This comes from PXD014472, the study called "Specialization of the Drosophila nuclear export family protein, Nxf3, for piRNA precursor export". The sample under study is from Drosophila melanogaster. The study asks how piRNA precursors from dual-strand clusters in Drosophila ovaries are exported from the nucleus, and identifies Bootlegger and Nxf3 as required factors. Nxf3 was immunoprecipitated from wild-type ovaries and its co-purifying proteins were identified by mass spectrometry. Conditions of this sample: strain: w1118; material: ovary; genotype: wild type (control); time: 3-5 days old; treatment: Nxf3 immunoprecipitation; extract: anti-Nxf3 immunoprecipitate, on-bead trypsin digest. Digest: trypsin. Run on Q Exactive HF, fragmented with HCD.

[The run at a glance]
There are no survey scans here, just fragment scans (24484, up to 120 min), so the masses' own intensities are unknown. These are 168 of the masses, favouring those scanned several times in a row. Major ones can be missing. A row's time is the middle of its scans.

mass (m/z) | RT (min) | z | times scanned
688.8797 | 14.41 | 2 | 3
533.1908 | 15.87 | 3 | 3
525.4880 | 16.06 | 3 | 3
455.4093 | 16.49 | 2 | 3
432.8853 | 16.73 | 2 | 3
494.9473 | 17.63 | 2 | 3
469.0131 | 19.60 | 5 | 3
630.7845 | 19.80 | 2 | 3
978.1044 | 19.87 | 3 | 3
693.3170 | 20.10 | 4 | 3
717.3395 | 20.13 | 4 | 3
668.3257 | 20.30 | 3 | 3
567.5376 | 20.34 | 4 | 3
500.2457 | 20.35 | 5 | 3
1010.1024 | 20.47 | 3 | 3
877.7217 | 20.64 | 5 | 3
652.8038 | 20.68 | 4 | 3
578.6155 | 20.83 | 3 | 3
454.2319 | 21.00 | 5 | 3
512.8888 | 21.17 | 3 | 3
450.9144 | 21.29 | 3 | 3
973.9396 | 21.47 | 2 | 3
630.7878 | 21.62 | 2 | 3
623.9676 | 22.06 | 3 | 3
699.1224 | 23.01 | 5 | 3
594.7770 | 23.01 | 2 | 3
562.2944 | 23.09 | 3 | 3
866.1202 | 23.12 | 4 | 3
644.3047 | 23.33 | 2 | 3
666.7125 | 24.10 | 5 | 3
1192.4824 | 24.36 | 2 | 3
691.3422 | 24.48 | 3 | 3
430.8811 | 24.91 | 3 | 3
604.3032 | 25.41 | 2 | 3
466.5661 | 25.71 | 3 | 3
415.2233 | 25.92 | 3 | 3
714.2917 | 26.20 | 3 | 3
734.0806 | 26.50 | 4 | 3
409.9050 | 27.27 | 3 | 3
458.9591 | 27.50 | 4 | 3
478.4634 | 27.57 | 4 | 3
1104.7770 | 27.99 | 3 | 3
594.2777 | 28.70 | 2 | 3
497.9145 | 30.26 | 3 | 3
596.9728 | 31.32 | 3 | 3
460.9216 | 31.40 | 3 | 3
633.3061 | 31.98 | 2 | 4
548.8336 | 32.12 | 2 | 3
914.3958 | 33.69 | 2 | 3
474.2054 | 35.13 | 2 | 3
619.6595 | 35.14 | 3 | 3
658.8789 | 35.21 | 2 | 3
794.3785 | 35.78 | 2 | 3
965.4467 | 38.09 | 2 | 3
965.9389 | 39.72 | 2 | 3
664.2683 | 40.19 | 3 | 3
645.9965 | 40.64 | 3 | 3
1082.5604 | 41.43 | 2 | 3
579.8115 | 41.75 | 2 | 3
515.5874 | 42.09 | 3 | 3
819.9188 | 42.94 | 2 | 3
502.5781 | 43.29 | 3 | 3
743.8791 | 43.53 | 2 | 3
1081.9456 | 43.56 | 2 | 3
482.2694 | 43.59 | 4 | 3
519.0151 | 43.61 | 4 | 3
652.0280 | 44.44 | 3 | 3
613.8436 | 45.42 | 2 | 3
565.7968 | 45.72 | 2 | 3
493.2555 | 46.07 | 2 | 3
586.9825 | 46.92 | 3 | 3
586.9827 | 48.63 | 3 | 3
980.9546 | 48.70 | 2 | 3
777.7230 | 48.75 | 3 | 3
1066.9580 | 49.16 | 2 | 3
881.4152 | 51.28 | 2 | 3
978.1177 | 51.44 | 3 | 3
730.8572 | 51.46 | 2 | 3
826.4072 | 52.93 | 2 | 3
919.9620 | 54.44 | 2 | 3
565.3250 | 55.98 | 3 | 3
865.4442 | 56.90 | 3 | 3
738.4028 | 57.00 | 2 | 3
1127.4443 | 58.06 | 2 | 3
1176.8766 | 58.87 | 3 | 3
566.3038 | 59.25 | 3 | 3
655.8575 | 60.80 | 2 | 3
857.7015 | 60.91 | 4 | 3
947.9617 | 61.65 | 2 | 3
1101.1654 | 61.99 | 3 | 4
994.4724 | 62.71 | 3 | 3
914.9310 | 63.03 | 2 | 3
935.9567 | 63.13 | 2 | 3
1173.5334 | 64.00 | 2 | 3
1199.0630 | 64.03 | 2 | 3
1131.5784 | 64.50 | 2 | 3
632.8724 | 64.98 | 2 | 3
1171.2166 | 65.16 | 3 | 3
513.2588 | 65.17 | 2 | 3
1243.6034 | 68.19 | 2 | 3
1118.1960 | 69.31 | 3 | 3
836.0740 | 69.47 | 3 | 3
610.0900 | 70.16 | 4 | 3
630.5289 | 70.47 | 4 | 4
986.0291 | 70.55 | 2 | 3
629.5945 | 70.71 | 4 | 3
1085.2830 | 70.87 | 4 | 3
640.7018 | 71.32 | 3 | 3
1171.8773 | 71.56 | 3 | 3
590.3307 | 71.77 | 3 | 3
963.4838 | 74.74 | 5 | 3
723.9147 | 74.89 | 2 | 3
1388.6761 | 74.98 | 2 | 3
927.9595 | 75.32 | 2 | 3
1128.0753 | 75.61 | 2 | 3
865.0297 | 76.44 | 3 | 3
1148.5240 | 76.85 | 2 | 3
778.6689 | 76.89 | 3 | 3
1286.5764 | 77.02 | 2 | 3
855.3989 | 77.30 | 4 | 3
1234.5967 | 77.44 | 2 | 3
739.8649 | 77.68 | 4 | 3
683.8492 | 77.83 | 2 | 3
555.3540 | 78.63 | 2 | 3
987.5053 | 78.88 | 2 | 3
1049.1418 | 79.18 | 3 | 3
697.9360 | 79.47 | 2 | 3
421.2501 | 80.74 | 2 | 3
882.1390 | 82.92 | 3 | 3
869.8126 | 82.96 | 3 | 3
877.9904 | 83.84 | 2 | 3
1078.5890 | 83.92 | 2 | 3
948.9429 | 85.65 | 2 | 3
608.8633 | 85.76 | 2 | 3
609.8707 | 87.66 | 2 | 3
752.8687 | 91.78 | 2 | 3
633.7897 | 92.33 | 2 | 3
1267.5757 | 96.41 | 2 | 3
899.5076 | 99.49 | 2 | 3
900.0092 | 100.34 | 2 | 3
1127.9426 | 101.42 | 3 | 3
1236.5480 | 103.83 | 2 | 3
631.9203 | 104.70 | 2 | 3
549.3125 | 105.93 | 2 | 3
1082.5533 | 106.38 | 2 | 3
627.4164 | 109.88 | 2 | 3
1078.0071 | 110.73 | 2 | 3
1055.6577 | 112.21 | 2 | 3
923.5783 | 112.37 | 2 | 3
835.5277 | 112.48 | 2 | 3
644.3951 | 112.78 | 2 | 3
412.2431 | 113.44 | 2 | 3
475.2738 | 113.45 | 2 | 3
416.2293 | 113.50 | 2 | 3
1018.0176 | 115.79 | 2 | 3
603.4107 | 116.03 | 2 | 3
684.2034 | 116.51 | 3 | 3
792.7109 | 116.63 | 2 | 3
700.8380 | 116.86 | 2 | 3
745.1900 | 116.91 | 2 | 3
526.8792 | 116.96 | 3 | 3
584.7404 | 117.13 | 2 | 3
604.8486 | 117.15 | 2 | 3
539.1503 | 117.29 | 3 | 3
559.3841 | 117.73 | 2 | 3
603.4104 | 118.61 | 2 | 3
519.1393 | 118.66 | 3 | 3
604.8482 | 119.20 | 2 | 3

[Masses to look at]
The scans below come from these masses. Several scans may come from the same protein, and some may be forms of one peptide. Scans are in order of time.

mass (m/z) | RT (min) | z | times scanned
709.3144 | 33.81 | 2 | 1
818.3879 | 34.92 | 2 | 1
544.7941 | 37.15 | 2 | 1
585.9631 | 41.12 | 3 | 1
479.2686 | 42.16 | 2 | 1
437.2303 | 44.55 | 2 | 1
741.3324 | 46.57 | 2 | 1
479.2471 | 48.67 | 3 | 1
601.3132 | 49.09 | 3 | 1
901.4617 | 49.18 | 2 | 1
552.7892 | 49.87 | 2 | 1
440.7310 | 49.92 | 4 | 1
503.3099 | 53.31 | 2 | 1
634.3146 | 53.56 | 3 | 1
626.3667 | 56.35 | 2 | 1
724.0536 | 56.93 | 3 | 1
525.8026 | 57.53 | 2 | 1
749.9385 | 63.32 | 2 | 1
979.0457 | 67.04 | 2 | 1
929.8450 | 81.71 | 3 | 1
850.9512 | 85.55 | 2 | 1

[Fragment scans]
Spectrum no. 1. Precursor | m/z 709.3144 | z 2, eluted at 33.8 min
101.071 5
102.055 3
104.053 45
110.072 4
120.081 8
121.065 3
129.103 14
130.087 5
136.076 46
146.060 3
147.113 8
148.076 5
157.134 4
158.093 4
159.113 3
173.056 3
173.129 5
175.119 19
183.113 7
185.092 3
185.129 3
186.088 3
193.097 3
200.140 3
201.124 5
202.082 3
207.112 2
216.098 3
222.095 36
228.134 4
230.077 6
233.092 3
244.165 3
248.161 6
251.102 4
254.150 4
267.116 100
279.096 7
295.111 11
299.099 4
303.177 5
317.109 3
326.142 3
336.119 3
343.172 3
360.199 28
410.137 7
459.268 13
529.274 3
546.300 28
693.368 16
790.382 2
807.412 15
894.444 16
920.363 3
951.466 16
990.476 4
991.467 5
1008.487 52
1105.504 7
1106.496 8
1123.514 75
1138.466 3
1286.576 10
Rank 1: MYDGGSNFSVGQR
Confidence: 0.99
Source protein: LD17001p (rdog, Q961D3)
Fragment ions: [(267.116, "a2"), (1123.514, "y11"), (1008.487, "y10"), (136.076, "imm(Y)"), (104.053, "imm(M)"), (360.199, "y3"), (546.300, "y5"), (175.119, "y1"), (693.368, "y6"), (951.466, "y9"), (894.444, "y8"), (807.412, "y7"), (459.268, "y4"), (295.111, "b2"), (1286.576, "y12"), (1106.496, "y11-NH3"), (120.081, "imm(F)"), (1105.504, "y11-H2O"), (279.096, "int. YD"), (410.137, "b3"), (230.077, "int. DGG"), (303.177, "y2"), (991.467, "y10-NH3"), (101.071, "imm(Q)"), (251.102, "int. YD-CO"), (158.093, "y1-NH3"), (990.476, "y10-H2O"), (343.172, "y3-NH3"), (202.082, "int. SN"), (173.056, "int. DG"), (336.119, "int. YDG"), (317.109, "int. DGGS"), (186.088, "int. GQ"), (529.274, "y5-NH3"), (790.382, "y7-NH3")]

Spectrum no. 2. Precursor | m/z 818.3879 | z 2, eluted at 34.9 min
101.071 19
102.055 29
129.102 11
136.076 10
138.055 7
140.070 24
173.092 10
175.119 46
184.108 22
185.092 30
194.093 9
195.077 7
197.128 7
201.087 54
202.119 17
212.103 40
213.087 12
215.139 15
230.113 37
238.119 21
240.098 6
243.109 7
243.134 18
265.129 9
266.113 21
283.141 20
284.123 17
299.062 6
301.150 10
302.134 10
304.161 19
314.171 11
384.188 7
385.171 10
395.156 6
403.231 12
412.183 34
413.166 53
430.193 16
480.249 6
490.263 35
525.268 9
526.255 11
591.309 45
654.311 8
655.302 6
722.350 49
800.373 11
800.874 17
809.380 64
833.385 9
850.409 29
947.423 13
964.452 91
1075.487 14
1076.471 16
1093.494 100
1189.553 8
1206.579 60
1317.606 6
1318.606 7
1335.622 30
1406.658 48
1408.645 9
Rank 1: QTAELENQMTSVER
Confidence: 0.99
Source protein: LD17001p (rdog, Q961D3)
Fragment ions: [(1093.494, "y9"), (964.452, "y8"), (809.380, "prec-H2O++"), (1206.579, "y10"), (201.087, "int. AE"), (413.166, "b4-NH3"), (722.350, "y6"), (1406.658, "y12"), (175.119, "y1"), (591.309, "y5"), (212.103, "b2-H2O"), (230.113, "b2"), (490.263, "y4"), (412.183, "b4-H2O"), (1335.622, "y11"), (850.409, "y7"), (102.055, "imm(E)"), (283.141, "b3-H2O"), (304.161, "y2"), (101.071, "a1"), (243.134, "int. EL"), (284.123, "b3-NH3"), (202.119, "a2"), (1076.471, "y9-NH3"), (430.193, "b4"), (215.139, "int. EL-CO"), (1075.487, "y9-H2O"), (947.423, "y8-NH3"), (403.231, "y3"), (213.087, "b2-NH3"), (314.171, "int. AEL"), (526.255, "b5-NH3"), (301.150, "b3"), (173.092, "int. TA"), (302.134, "int. TAE"), (833.385, "y7-NH3"), (525.268, "b5-H2O"), (1189.553, "y10-NH3"), (654.311, "b6-H2O"), (1318.606, "y11-NH3"), (243.109, "int. NQ"), (1317.606, "y11-H2O")]

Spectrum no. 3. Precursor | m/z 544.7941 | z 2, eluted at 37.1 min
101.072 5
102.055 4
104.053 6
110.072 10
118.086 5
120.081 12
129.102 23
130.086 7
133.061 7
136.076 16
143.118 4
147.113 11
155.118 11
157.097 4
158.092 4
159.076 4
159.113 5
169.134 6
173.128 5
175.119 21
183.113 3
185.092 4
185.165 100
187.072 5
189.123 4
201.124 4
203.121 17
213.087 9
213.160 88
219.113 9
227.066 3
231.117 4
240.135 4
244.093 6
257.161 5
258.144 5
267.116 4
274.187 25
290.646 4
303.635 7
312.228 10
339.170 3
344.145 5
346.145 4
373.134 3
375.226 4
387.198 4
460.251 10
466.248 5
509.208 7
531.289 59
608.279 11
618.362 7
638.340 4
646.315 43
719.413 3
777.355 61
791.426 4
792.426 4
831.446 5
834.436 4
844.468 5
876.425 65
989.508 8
Rank 1: VLVMDAGEVR
Confidence: 0.99
Source protein: LD17001p (rdog, Q961D3)
Fragment ions: [(185.165, "a2"), (213.160, "b2"), (876.425, "y8"), (777.355, "y7"), (531.289, "y5"), (646.315, "y6"), (274.187, "y2"), (175.119, "y1"), (203.121, "int. VM-CO"), (312.228, "b3"), (460.251, "y4"), (989.508, "y9"), (104.053, "imm(M)"), (244.093, "int. DAG"), (257.161, "y2-NH3"), (187.072, "int. DA"), (231.117, "int. VM"), (102.055, "imm(E)"), (346.145, "int. VMD"), (158.092, "y1-NH3"), (159.076, "int. DA-CO"), (373.134, "int. DAGE")]

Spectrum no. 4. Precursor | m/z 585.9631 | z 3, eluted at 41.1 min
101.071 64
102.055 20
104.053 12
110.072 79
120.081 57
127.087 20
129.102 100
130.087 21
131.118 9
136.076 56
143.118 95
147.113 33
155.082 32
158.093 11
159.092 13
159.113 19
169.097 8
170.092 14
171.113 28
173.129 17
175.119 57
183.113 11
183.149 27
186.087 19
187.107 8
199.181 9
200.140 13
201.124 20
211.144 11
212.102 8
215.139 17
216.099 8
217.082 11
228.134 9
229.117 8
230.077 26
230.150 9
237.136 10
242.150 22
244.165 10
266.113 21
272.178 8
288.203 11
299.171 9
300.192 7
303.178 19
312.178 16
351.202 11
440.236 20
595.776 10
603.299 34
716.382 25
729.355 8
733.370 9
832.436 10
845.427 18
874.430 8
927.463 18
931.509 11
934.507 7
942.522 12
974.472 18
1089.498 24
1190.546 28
Rank 1: GLQGPLTDEELYQHR
Confidence: 0.99
Source protein: LD17001p (rdog, Q961D3)
Fragment ions: [(143.118, "a2"), (110.072, "imm(H)"), (101.071, "imm(Q)"), (175.119, "y1"), (136.076, "imm(Y)"), (603.299, "y4"), (171.113, "b2"), (1190.546, "y9"), (716.382, "y5"), (1089.498, "y8"), (440.236, "y3"), (102.055, "imm(E)"), (845.427, "y6"), (974.472, "y7"), (312.178, "y2"), (158.093, "y1-NH3"), (595.776, "y9++"), (299.171, "b3"), (729.355, "y12++")]

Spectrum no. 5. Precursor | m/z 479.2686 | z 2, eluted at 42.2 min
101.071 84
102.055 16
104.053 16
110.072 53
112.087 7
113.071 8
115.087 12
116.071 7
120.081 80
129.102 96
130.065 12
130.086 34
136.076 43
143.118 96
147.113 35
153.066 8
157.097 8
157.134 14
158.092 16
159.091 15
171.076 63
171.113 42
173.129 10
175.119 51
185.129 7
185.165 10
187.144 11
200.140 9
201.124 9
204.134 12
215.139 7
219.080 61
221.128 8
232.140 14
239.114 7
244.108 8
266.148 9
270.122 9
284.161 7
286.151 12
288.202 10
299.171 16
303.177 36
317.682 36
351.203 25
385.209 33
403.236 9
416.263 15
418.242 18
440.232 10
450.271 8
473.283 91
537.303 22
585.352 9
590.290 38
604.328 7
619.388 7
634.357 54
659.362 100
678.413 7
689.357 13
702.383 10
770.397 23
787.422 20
Rank 1: GLQWGIAGR
Confidence: 0.99
Source protein: RH49330p (Sccpdh2, Q9VG81)
Fragment ions: [(659.362, "y6"), (143.118, "a2"), (473.283, "y5"), (101.071, "imm(Q)"), (175.119, "y1"), (171.113, "b2"), (303.177, "y3"), (770.397, "y7-NH3"), (787.422, "y7"), (299.171, "b3"), (158.092, "y1-NH3"), (159.091, "imm(W)"), (416.263, "y4"), (232.140, "y2"), (286.151, "y3-NH3"), (112.087, "imm(R-NH3)")]

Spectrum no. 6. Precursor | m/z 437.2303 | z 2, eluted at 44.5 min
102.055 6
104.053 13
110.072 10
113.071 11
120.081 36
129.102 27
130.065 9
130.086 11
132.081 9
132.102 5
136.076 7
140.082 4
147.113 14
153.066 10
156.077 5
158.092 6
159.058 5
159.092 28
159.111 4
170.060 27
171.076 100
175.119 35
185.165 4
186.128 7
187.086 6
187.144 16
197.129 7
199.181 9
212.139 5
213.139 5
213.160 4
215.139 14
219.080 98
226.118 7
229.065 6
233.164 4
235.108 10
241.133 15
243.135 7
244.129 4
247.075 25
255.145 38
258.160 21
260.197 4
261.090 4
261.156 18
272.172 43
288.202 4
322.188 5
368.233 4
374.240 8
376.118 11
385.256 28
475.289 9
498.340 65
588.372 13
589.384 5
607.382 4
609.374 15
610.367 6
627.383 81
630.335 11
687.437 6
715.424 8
Rank 1: DMELLPR
Confidence: 0.99
Source protein: LD17001p (rdog, Q961D3)
Fragment ions: [(219.080, "a2"), (627.383, "y5"), (498.340, "y4"), (272.172, "y2"), (255.145, "y2-NH3"), (175.119, "y1"), (385.256, "y3"), (247.075, "b2"), (609.374, "y5-H2O"), (215.139, "int. EL-CO"), (104.053, "imm(M)"), (376.118, "b3"), (243.135, "int. EL"), (229.065, "b2-H2O"), (158.092, "y1-NH3"), (102.055, "imm(E)"), (261.090, "int. ME"), (368.233, "y3-NH3")]
Probably mixed in: WVITLNK (2+), giving y1 147.113, y2 261.156, y3 374.240, y4 475.289, y5 588.372, y6 687.437

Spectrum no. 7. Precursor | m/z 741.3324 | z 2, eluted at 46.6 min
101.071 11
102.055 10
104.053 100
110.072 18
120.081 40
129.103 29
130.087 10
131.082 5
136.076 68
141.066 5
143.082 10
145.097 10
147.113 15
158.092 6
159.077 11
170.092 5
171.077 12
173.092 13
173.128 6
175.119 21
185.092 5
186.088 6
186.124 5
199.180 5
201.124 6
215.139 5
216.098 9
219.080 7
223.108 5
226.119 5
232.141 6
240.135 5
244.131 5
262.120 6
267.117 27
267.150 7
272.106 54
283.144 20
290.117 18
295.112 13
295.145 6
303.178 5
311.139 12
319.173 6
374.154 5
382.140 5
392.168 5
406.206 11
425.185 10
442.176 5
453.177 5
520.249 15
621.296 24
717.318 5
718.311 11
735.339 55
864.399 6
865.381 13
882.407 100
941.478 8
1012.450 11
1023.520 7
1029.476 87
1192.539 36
Rank 1: ASMYFFNTNSSGR
Confidence: 0.99
Source protein: LD17001p (rdog, Q961D3)
Fragment ions: [(882.407, "y8"), (104.053, "imm(M)"), (1029.476, "y9"), (136.076, "imm(Y)"), (735.339, "y7"), (272.106, "b3-H2O"), (120.081, "imm(F)"), (1192.539, "y10"), (267.117, "int. MY-CO"), (621.296, "y6"), (175.119, "y1"), (283.144, "int. YF-CO"), (290.117, "b3"), (520.249, "y5"), (295.112, "int. MY"), (865.381, "y8-NH3"), (311.139, "int. YF"), (159.077, "b2"), (718.311, "y7-NH3"), (1012.450, "y9-NH3"), (406.206, "y4"), (425.185, "a4"), (216.098, "int. NT"), (219.080, "int. SM"), (267.150, "int. FF-CO"), (319.173, "y3"), (864.399, "y8-H2O"), (158.092, "y1-NH3"), (262.120, "a3"), (295.145, "int. FF"), (232.141, "y2"), (131.082, "a2"), (453.177, "b4"), (141.066, "b2-H2O")]

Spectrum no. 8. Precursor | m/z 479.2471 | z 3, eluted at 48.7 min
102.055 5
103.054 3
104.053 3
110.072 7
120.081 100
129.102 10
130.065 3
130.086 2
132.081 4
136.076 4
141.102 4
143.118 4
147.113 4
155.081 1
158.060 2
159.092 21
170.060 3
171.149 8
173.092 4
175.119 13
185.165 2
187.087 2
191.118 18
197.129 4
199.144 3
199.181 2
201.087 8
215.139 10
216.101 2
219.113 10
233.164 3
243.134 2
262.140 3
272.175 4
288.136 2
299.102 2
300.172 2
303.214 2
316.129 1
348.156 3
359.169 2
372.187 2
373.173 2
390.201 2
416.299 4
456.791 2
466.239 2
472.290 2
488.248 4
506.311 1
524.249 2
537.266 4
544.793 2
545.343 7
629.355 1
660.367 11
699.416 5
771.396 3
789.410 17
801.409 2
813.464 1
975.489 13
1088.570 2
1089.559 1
Rank 1: FAELWEDELKR
Confidence: 0.99
Source protein: LD17001p (rdog, Q961D3)
Fragment ions: [(120.081, "imm(F)"), (159.092, "imm(W)"), (191.118, "a2"), (789.410, "y6"), (175.119, "y1"), (975.489, "y7"), (660.367, "y5"), (219.113, "b2"), (215.139, "int. EL-CO"), (201.087, "int. AE"), (545.343, "y4"), (102.055, "imm(E)"), (416.299, "y3"), (488.248, "y7++"), (272.175, "int. LW-CO"), (173.092, "int. AE-CO"), (771.396, "y6-H2O"), (348.156, "b3"), (1088.570, "y8"), (303.214, "y2"), (544.793, "y8++"), (300.172, "int. LW"), (288.136, "int. WE-CO"), (243.134, "int. EL"), (316.129, "int. WE")]

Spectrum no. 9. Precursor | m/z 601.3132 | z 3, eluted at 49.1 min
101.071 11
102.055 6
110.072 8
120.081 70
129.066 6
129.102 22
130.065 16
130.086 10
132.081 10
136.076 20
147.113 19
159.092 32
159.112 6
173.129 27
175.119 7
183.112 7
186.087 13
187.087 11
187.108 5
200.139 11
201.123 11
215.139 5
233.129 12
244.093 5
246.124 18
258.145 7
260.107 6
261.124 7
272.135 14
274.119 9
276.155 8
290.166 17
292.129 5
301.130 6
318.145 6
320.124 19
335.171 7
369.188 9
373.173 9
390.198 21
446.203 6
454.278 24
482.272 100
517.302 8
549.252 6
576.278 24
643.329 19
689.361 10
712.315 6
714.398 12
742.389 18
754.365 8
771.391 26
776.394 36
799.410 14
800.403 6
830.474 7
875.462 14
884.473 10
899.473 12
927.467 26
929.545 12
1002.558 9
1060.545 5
Rank 1: RDPLPYGQVSLWNEK
Confidence: 0.99
Source protein: CG15717-PA (Dmel\CG15717, Q9VYG8)
Fragment ions: [(482.272, "b4"), (776.394, "y6"), (159.092, "imm(W)"), (173.129, "int. SL-CO"), (927.467, "b8"), (454.278, "a4"), (576.278, "y4"), (129.102, "y1-H2O"), (390.198, "y3"), (136.076, "imm(Y)"), (147.113, "y1"), (742.389, "b6"), (290.166, "b5++"), (272.135, "b2"), (875.462, "y7"), (799.410, "b7"), (186.087, "int. GQ"), (899.473, "a8"), (233.129, "b4-NH3++"), (714.398, "a6"), (101.071, "imm(Q)"), (187.087, "y3-NH3++"), (201.123, "int. SL"), (130.086, "y1-NH3"), (689.361, "y5"), (369.188, "b3"), (373.173, "y3-NH3"), (276.155, "y2"), (258.145, "y2-H2O"), (183.112, "int. SL-H2O"), (261.124, "int. PY"), (318.145, "int. PYG"), (301.130, "int. WN"), (159.112, "int. VS-CO"), (102.055, "imm(E)"), (446.203, "int. PYGQ"), (187.108, "int. VS"), (1060.545, "y9"), (244.093, "int. NE")]

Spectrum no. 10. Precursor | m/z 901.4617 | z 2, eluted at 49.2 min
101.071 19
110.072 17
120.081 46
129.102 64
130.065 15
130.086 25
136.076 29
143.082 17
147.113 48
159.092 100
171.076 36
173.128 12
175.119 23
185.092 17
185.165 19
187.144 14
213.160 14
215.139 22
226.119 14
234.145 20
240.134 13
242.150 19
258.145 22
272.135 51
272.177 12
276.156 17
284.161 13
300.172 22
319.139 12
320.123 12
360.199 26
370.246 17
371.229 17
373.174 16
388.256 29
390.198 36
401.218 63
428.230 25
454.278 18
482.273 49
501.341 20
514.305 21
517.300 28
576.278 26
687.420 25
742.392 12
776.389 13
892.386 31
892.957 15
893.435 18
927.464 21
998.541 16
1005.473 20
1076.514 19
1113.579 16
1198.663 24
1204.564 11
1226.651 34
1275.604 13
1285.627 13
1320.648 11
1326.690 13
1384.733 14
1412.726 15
The same neutral mass as scan 9, in a different charge state and at about the same time. Shared peaks include that scan's b4, b6, b8, y1, y2, y3, y4 and y6.
Rank 1: RDPLPYGQVSLWNEK
Confidence: 0.90
Source protein: CG15717-PA (Dmel\CG15717, Q9VYG8)
Fragment ions: [(159.092, "imm(W)"), (129.102, "y1-H2O"), (272.135, "b2"), (482.273, "b4"), (147.113, "y1"), (390.198, "y3"), (1226.651, "b11"), (136.076, "imm(Y)"), (576.278, "y4"), (130.086, "y1-NH3"), (1198.663, "a11"), (258.145, "y2-H2O"), (927.464, "b8"), (101.071, "imm(Q)"), (454.278, "a4"), (276.156, "y2"), (1113.579, "b10"), (373.174, "y3-NH3"), (1412.726, "b12"), (892.957, "prec-NH3++"), (1384.733, "a12"), (776.389, "y6"), (742.392, "b6"), (1320.648, "y11")]

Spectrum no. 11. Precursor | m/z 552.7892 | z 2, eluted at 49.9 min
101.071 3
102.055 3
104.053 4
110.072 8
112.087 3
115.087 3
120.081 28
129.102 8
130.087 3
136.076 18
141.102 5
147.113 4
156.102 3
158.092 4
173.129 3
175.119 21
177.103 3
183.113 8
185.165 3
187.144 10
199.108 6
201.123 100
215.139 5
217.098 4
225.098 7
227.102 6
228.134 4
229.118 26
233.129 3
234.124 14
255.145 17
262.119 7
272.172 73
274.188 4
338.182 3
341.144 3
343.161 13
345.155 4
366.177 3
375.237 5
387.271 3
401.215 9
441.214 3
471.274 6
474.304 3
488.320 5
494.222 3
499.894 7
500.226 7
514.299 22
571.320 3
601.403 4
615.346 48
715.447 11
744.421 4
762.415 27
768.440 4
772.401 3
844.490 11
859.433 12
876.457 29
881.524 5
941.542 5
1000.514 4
Rank 1: DLNFTIEPR
Confidence: 0.99
Source protein: LD17001p (rdog, Q961D3)
Fragment ions: [(201.123, "a2"), (272.172, "y2"), (615.346, "y5"), (876.457, "y7"), (120.081, "imm(F)"), (762.415, "y6"), (229.118, "b2"), (514.299, "y4"), (175.119, "y1"), (255.145, "y2-NH3"), (234.124, "int. NF-CO"), (343.161, "b3"), (859.433, "y7-NH3"), (187.144, "int. TI-CO"), (401.215, "y3"), (262.119, "int. NF"), (199.108, "int. EP-CO"), (227.102, "int. EP"), (215.139, "int. TI"), (228.134, "int. LN"), (158.092, "y1-NH3"), (112.087, "imm(R-NH3)"), (102.055, "imm(E)")]

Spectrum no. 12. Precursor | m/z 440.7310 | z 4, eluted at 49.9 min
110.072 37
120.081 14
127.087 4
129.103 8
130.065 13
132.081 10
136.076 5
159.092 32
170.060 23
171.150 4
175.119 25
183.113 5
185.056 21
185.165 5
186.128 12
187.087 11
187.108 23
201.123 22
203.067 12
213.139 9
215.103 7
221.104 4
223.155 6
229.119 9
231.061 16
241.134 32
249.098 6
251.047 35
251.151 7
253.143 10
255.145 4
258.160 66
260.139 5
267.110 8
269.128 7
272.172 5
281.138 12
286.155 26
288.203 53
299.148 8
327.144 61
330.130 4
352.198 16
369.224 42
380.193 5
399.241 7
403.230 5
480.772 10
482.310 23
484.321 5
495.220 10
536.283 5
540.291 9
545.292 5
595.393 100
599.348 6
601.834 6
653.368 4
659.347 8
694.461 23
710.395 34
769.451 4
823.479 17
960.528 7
Rank 1: IDDVDIEHIGLHDLR
Confidence: 0.99
Source protein: LD17001p (rdog, Q961D3)
Fragment ions: [(288.203, "y2"), (110.072, "imm(H)"), (710.395, "y6"), (175.119, "y1"), (201.123, "a2"), (823.479, "y7"), (480.772, "y8++"), (495.220, "int. DIEH"), (540.291, "y4"), (229.119, "b2"), (659.347, "y11++"), (960.528, "y8"), (601.834, "y10++"), (403.230, "y3"), (380.193, "int. IEH"), (536.283, "y9-H2O++"), (545.292, "y9++"), (330.130, "int. DDV"), (653.368, "y5")]

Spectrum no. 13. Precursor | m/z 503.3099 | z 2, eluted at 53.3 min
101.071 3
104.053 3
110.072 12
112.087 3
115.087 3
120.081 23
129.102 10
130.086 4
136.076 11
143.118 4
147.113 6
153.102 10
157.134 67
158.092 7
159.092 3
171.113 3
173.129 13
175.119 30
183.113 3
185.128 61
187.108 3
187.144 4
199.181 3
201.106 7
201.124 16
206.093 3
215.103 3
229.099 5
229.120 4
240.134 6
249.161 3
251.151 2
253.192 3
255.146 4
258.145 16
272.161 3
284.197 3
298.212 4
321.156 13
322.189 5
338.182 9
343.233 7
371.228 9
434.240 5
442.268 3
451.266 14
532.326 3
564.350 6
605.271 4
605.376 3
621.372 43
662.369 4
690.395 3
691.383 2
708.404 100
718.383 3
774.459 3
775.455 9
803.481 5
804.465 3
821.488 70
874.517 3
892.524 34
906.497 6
Rank 1: LALSGLIYR
Confidence: 0.99
Source protein: LD17001p (rdog, Q961D3)
Fragment ions: [(708.404, "y6"), (821.488, "y7"), (157.134, "a2"), (185.128, "b2"), (621.372, "y5"), (892.524, "y8"), (175.119, "y1"), (258.145, "int. LSG"), (201.124, "int. LS"), (451.266, "y3"), (321.156, "y2-NH3"), (173.129, "int. LS-CO"), (136.076, "imm(Y)"), (371.228, "int. LSGL"), (338.182, "y2"), (158.092, "y1-NH3"), (564.350, "y4"), (240.134, "int. LSG-H2O"), (434.240, "y3-NH3"), (803.481, "y7-H2O"), (298.212, "b3"), (143.118, "int. GL-CO"), (804.465, "y7-NH3"), (183.113, "int. LS-H2O"), (284.197, "int. GLI"), (690.395, "y6-H2O"), (272.161, "int. ALS"), (874.517, "y8-H2O"), (442.268, "b5"), (171.113, "int. GL"), (112.087, "imm(R-NH3)"), (691.383, "y6-NH3")]

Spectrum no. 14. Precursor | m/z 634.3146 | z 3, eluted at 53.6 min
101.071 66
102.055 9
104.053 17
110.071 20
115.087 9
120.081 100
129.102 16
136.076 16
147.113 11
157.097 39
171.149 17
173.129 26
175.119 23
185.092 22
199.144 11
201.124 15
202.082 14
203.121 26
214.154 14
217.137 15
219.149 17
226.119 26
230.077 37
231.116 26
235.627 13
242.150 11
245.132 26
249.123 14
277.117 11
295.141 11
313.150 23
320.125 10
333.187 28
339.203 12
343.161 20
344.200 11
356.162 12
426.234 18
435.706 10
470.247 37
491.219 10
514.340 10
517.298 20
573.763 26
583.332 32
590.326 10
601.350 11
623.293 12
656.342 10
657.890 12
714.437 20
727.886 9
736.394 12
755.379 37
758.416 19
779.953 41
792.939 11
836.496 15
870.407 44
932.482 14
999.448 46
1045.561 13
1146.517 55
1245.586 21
Rank 1: SPQLMVVFEDGDLHSAR
Confidence: 0.99
Source protein: CG15717-PA (Dmel\CG15717, Q9VYG8)
Fragment ions: [(120.081, "imm(F)"), (101.071, "imm(Q)"), (1146.517, "y10"), (999.448, "y9"), (870.407, "y8"), (157.097, "a2"), (755.379, "y7"), (470.247, "y4"), (583.332, "y5"), (333.187, "y3"), (245.132, "int. LM"), (573.763, "y10++"), (226.119, "int. PQ"), (231.116, "int. MV"), (203.121, "int. MV-CO"), (175.119, "y1"), (313.150, "b3"), (185.092, "b2"), (1245.586, "y11"), (110.071, "imm(H)"), (426.234, "b4"), (104.053, "imm(M)"), (171.149, "int. VV-CO"), (217.137, "int. LM-CO"), (214.154, "int. QL-CO"), (249.123, "int. FE-CO"), (235.627, "y4++"), (339.203, "int. PQL"), (623.293, "y11++"), (295.141, "b3-H2O"), (277.117, "int. FE"), (344.200, "int. LMV"), (242.150, "int. QL"), (199.144, "int. VV"), (435.706, "y8++"), (656.342, "b6"), (491.219, "y9-H2O++"), (102.055, "imm(E)")]

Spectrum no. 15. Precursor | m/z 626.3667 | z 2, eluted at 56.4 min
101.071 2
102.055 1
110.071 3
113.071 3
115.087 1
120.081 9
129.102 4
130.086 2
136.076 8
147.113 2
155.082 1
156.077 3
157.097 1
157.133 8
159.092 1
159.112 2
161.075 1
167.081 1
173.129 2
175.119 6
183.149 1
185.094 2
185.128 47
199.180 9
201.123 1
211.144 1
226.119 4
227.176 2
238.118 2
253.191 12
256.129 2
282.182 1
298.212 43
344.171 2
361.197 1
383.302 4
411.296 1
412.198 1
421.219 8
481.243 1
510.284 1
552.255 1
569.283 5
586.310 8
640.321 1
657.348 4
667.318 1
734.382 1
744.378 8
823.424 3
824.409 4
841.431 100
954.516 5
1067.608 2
Rank 1: LALIPSAPQWR
Confidence: 0.99
Source protein: CG15717-PA (Dmel\CG15717, Q9VYG8)
Fragment ions: [(841.431, "y7"), (185.128, "b2"), (298.212, "b3"), (199.180, "int. LI-CO"), (421.219, "y7++"), (586.310, "y4"), (157.133, "a2"), (744.378, "y6"), (175.119, "y1"), (569.283, "y4-NH3"), (954.516, "y8"), (824.409, "y7-NH3"), (383.302, "a4"), (657.348, "y5"), (226.119, "int. PQ"), (823.424, "y7-H2O"), (238.118, "int. PSA-H2O"), (227.176, "int. LI"), (185.094, "int. PS"), (344.171, "y2-NH3"), (256.129, "int. PSA"), (1067.608, "y9"), (101.071, "imm(Q)"), (157.097, "int. PS-CO"), (159.092, "imm(W)"), (411.296, "b4"), (412.198, "int. PQW"), (211.144, "int. IP"), (167.081, "int. PS-H2O"), (183.149, "int. IP-CO"), (481.243, "int. PSAPQ"), (361.197, "y2"), (640.321, "y5-NH3"), (667.318, "int. PSAPQW")]

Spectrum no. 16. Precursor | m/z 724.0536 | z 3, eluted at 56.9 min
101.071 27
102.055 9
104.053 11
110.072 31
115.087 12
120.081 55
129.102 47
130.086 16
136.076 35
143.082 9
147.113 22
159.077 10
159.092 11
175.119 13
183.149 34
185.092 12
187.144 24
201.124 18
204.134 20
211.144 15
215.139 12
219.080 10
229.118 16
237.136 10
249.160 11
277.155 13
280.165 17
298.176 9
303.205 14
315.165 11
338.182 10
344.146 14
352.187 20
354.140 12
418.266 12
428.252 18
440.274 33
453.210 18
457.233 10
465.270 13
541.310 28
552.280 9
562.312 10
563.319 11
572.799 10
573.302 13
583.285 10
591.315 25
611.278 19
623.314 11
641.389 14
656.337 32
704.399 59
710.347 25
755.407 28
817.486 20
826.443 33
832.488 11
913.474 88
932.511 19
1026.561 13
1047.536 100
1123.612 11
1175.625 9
Rank 1: KADIYLLDDPLSAVDTHVGK
Confidence: 0.99
Source protein: LD17001p (rdog, Q961D3)
Fragment ions: [(1047.536, "b9"), (913.474, "y9"), (704.399, "b6"), (129.102, "y1-H2O"), (136.076, "imm(Y)"), (183.149, "int. PL-CO"), (826.443, "y8"), (656.337, "y6"), (110.072, "imm(H)"), (755.407, "y7"), (541.310, "y5"), (591.315, "b5"), (147.113, "y1"), (817.486, "b7"), (204.134, "y2"), (932.511, "b8"), (453.210, "int. VDTH"), (201.124, "int. LS"), (428.252, "b4"), (280.165, "int. PLS-H2O"), (130.086, "y1-NH3"), (229.118, "int. DI"), (211.144, "int. PL"), (344.146, "int. LDD"), (303.205, "y3"), (1026.561, "y10"), (277.155, "int. IY"), (573.302, "b5-H2O"), (354.140, "int. DTH"), (315.165, "b3"), (563.319, "a5"), (1123.612, "y11"), (249.160, "int. IY-CO"), (572.799, "b10++"), (159.077, "int. SA"), (237.136, "int. HV"), (457.233, "int. LLDD"), (562.312, "y11++"), (338.182, "int. THV"), (298.176, "int. PLS")]

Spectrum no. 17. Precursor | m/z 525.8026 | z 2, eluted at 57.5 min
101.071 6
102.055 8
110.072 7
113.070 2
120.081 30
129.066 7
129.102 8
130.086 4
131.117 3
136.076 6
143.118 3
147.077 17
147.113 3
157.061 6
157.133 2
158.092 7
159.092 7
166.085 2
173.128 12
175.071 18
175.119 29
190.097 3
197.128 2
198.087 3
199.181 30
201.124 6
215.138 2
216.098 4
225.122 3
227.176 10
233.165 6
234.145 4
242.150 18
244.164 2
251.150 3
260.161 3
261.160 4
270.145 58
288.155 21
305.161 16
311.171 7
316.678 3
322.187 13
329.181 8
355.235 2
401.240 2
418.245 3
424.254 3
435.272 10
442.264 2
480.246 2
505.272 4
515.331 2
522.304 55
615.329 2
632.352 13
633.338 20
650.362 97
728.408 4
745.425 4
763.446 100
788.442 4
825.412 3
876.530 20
Rank 1: SSIIQSIFR
Confidence: 0.99
Source protein: LD17001p (rdog, Q961D3)
Fragment ions: [(763.446, "y6"), (650.362, "y5"), (270.145, "b3-H2O"), (522.304, "y4"), (120.081, "imm(F)"), (199.181, "int. II-CO"), (175.119, "y1"), (288.155, "b3"), (633.338, "y5-NH3"), (876.530, "y7"), (175.071, "b2"), (242.150, "int. IQ"), (147.077, "a2"), (305.161, "y2-NH3"), (322.187, "y2"), (632.352, "y5-H2O"), (173.128, "int. SI-CO"), (227.176, "int. II"), (435.272, "y3"), (329.181, "int. IQS"), (158.092, "y1-NH3"), (311.171, "int. IQS-H2O"), (157.061, "b2-H2O"), (233.165, "int. IF-CO"), (101.071, "imm(Q)"), (201.124, "int. SI"), (216.098, "int. QS"), (261.160, "int. IF"), (505.272, "y4-NH3"), (316.678, "y5-H2O++"), (418.245, "y3-NH3"), (260.161, "a3"), (198.087, "int. QS-H2O"), (355.235, "int. IIQ"), (401.240, "b4"), (442.264, "int. SIIQ")]

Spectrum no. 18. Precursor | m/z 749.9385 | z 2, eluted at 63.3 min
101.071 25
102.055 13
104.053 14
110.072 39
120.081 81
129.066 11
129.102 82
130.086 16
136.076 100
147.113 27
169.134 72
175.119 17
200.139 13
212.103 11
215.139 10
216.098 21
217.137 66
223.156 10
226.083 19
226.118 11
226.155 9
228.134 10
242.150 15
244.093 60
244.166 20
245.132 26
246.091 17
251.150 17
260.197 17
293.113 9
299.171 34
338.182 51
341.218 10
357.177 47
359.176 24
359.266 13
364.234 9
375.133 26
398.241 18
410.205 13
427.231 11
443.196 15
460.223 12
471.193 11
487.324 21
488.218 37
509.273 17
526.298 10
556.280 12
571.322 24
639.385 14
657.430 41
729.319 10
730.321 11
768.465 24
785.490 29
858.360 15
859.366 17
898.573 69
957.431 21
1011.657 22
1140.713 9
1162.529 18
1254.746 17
Rank 1: LMNEIIQGIQVIK
Confidence: 0.99
Source protein: LD17001p (rdog, Q961D3)
Fragment ions: [(129.102, "y1-H2O"), (898.573, "y8"), (217.137, "a2"), (357.177, "int. NEI"), (657.430, "y6"), (488.218, "b4"), (299.171, "int. IQG"), (785.490, "y7"), (147.113, "y1"), (245.132, "b2"), (375.133, "int. MNE"), (101.071, "imm(Q)"), (359.176, "b3"), (768.465, "y7-NH3"), (1011.657, "y9"), (487.324, "y4"), (398.241, "int. GIQV"), (260.197, "y2"), (1254.746, "y11"), (130.086, "y1-NH3"), (104.053, "imm(M)"), (102.055, "imm(E)"), (359.266, "y3"), (460.223, "a4"), (427.231, "int. QGIQ"), (471.193, "b4-NH3"), (341.218, "int. IQV")]

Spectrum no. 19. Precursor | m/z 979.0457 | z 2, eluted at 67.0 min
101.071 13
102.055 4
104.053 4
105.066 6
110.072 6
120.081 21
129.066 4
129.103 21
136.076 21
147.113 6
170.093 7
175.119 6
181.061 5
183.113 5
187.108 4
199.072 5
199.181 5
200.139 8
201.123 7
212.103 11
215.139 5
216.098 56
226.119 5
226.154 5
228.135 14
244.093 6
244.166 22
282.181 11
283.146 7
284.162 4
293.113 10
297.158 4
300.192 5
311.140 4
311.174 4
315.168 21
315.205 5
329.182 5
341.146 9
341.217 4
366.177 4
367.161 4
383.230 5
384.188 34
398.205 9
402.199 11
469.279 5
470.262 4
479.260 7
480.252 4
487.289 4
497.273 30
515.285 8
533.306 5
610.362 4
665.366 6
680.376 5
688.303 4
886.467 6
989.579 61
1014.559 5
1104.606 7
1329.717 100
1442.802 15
Rank 1: SQVSIIPQDPVLFSGTLR
Confidence: 0.99
Source protein: LD17001p (rdog, Q961D3)
Fragment ions: [(1329.717, "y12"), (989.579, "y9"), (216.098, "b2"), (384.188, "b4-H2O"), (497.273, "b5-H2O"), (120.081, "imm(F)"), (315.168, "b3"), (1442.802, "y13"), (228.135, "int. QV"), (101.071, "imm(Q)"), (402.199, "b4"), (282.181, "int. VSI-H2O"), (341.146, "int. PQD"), (200.139, "int. QV-CO"), (515.285, "b5"), (1104.606, "y10"), (201.123, "int. SI"), (175.119, "y1"), (665.366, "y12++"), (244.093, "int. QD"), (226.119, "int. PQ"), (680.376, "y6"), (183.113, "int. SI-H2O"), (533.306, "y5"), (300.192, "int. VSI"), (199.072, "b2-NH3"), (215.139, "int. TL"), (297.158, "b3-H2O"), (487.289, "a5"), (187.108, "int. VS"), (610.362, "b6-H2O")]

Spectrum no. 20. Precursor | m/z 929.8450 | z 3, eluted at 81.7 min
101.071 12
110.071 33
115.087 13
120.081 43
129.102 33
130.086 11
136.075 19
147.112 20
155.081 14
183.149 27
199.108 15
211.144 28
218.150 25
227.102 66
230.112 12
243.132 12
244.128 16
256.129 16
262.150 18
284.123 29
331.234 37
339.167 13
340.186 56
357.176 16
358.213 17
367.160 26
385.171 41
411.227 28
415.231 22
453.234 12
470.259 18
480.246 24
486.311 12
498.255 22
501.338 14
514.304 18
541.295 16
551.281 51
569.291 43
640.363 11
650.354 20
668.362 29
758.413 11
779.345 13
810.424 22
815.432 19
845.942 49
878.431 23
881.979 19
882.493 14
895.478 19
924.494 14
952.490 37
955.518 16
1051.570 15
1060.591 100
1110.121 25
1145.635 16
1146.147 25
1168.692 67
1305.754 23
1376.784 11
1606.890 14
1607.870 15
Rank 1: TGPELAVPLFGVTEAHPLSQLEAVLAK
Confidence: 0.99
Source protein: GH19483p (Dmel\CG9581, Q9W5W7)
Fragment ions: [(1060.591, "y20++"), (1168.692, "y11"), (227.102, "int. PE"), (340.186, "int. PEL"), (551.281, "b6-H2O"), (120.081, "imm(F)"), (569.291, "b6"), (385.171, "b4"), (331.234, "y3"), (129.102, "y1-H2O"), (110.071, "imm(H)"), (668.362, "b7"), (284.123, "int. GPE"), (211.144, "int. PL"), (183.149, "int. PL-CO"), (367.160, "b4-H2O"), (218.150, "y2"), (1110.121, "y21++"), (480.246, "b5-H2O"), (1305.754, "y12"), (810.424, "b16++"), (415.231, "int. PLFG"), (498.255, "b5"), (650.354, "b7-H2O"), (147.112, "y1"), (881.979, "y17++"), (514.304, "int. PLFGV"), (470.259, "a5"), (358.213, "int. PLF"), (256.129, "b3"), (541.295, "a6"), (1145.635, "y22++"), (955.518, "y18++"), (357.176, "a4"), (199.108, "int. PE-CO"), (1606.890, "y15"), (155.081, "int. GP"), (501.338, "y5"), (101.071, "imm(Q)"), (243.132, "int. EL"), (130.086, "y1-NH3"), (1376.784, "y13"), (640.363, "a7")]

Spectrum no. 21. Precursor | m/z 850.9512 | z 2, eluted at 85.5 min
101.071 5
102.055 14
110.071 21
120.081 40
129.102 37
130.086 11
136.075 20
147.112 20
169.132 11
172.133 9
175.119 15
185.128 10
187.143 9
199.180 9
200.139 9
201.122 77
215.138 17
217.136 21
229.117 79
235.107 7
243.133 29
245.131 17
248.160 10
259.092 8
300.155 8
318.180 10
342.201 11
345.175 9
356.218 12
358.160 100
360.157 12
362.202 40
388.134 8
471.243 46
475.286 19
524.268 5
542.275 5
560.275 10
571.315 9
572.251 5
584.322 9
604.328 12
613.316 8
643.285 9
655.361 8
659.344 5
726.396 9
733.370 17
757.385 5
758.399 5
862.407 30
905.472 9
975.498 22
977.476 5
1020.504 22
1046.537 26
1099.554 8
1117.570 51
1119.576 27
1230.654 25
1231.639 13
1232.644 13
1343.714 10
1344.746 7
Rank 1: DLELLAAIEEEINTK
Confidence: 0.99
Source protein: Probable ATP-dependent RNA helicase Dbp45A (Dbp45A, Q07886)
Fragment ions: [(358.160, "b3"), (229.117, "b2"), (201.122, "a2"), (1117.570, "y10"), (471.243, "b4"), (362.202, "y3"), (129.102, "y1-H2O"), (862.407, "y7"), (243.133, "int. LE"), (1046.537, "y9"), (1230.654, "y11"), (975.498, "y8"), (147.112, "y1"), (475.286, "y4"), (215.138, "int. LE-CO"), (733.370, "y6"), (102.055, "imm(E)"), (604.328, "y5"), (356.218, "int. LEL"), (130.086, "y1-NH3"), (185.128, "int. LA"), (248.160, "y2"), (726.396, "b7"), (345.175, "y3-NH3"), (584.322, "b5"), (388.134, "int. EEE"), (259.092, "int. EE"), (655.361, "b6"), (1099.554, "y10-H2O")]

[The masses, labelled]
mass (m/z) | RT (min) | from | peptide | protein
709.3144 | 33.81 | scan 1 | MYDGGSNFSVGQR | rdog
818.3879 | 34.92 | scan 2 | QTAELENQMTSVER | rdog
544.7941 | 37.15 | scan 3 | VLVMDAGEVR | rdog
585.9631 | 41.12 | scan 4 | GLQGPLTDEELYQHR | rdog
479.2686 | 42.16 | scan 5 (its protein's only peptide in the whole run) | GLQWGIAGR | Sccpdh2 (rests on one peptide)
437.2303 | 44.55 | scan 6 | DMELLPR | rdog
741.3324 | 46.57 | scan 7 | ASMYFFNTNSSGR | rdog
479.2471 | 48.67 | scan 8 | FAELWEDELKR | rdog
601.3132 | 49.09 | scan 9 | RDPLPYGQVSLWNEK | CG15717-PA (Q9VYG8)
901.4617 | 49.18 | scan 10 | RDPLPYGQVSLWNEK | CG15717-PA (Q9VYG8)
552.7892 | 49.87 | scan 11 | DLNFTIEPR | rdog
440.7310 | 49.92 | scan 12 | IDDVDIEHIGLHDLR | rdog
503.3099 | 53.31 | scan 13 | LALSGLIYR | rdog
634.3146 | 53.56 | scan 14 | SPQLMVVFEDGDLHSAR | CG15717-PA (Q9VYG8)
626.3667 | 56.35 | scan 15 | LALIPSAPQWR | CG15717-PA (Q9VYG8)
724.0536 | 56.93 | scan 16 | KADIYLLDDPLSAVDTHVGK | rdog
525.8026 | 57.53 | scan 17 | SSIIQSIFR | rdog
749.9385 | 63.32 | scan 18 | LMNEIIQGIQVIK | rdog
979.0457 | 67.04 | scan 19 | SQVSIIPQDPVLFSGTLR | rdog
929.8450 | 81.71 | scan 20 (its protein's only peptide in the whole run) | TGPELAVPLFGVTEAHPLSQLEAVLAK | GH19483p (Q9W5W7) (rests on one peptide)
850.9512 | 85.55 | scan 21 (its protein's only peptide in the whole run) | DLELLAAIEEEINTK | Dbp45A (rests on one peptide)

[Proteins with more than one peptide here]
- Scans 1, 2, 3, 4, 6, 7, 8, 11, 12, 13, 16, 17, 18 and 19: 14 peptides of LD17001p (rdog, Q961D3). These scans cover residues 36-50, 62-72, 164-172, 271-283, 556-562, 592-611, 863-875, 1054-1067, 1117-1125, 1139-1147, 1157-1189, 1227-1239 and 1301-1310 of its 1374 residues.
- Scans 9, 10, 14 and 15: 3 peptides of CG15717-PA (Dmel\CG15717, Q9VYG8). These scans cover residues 30-57 and 169-183 of its 252 residues.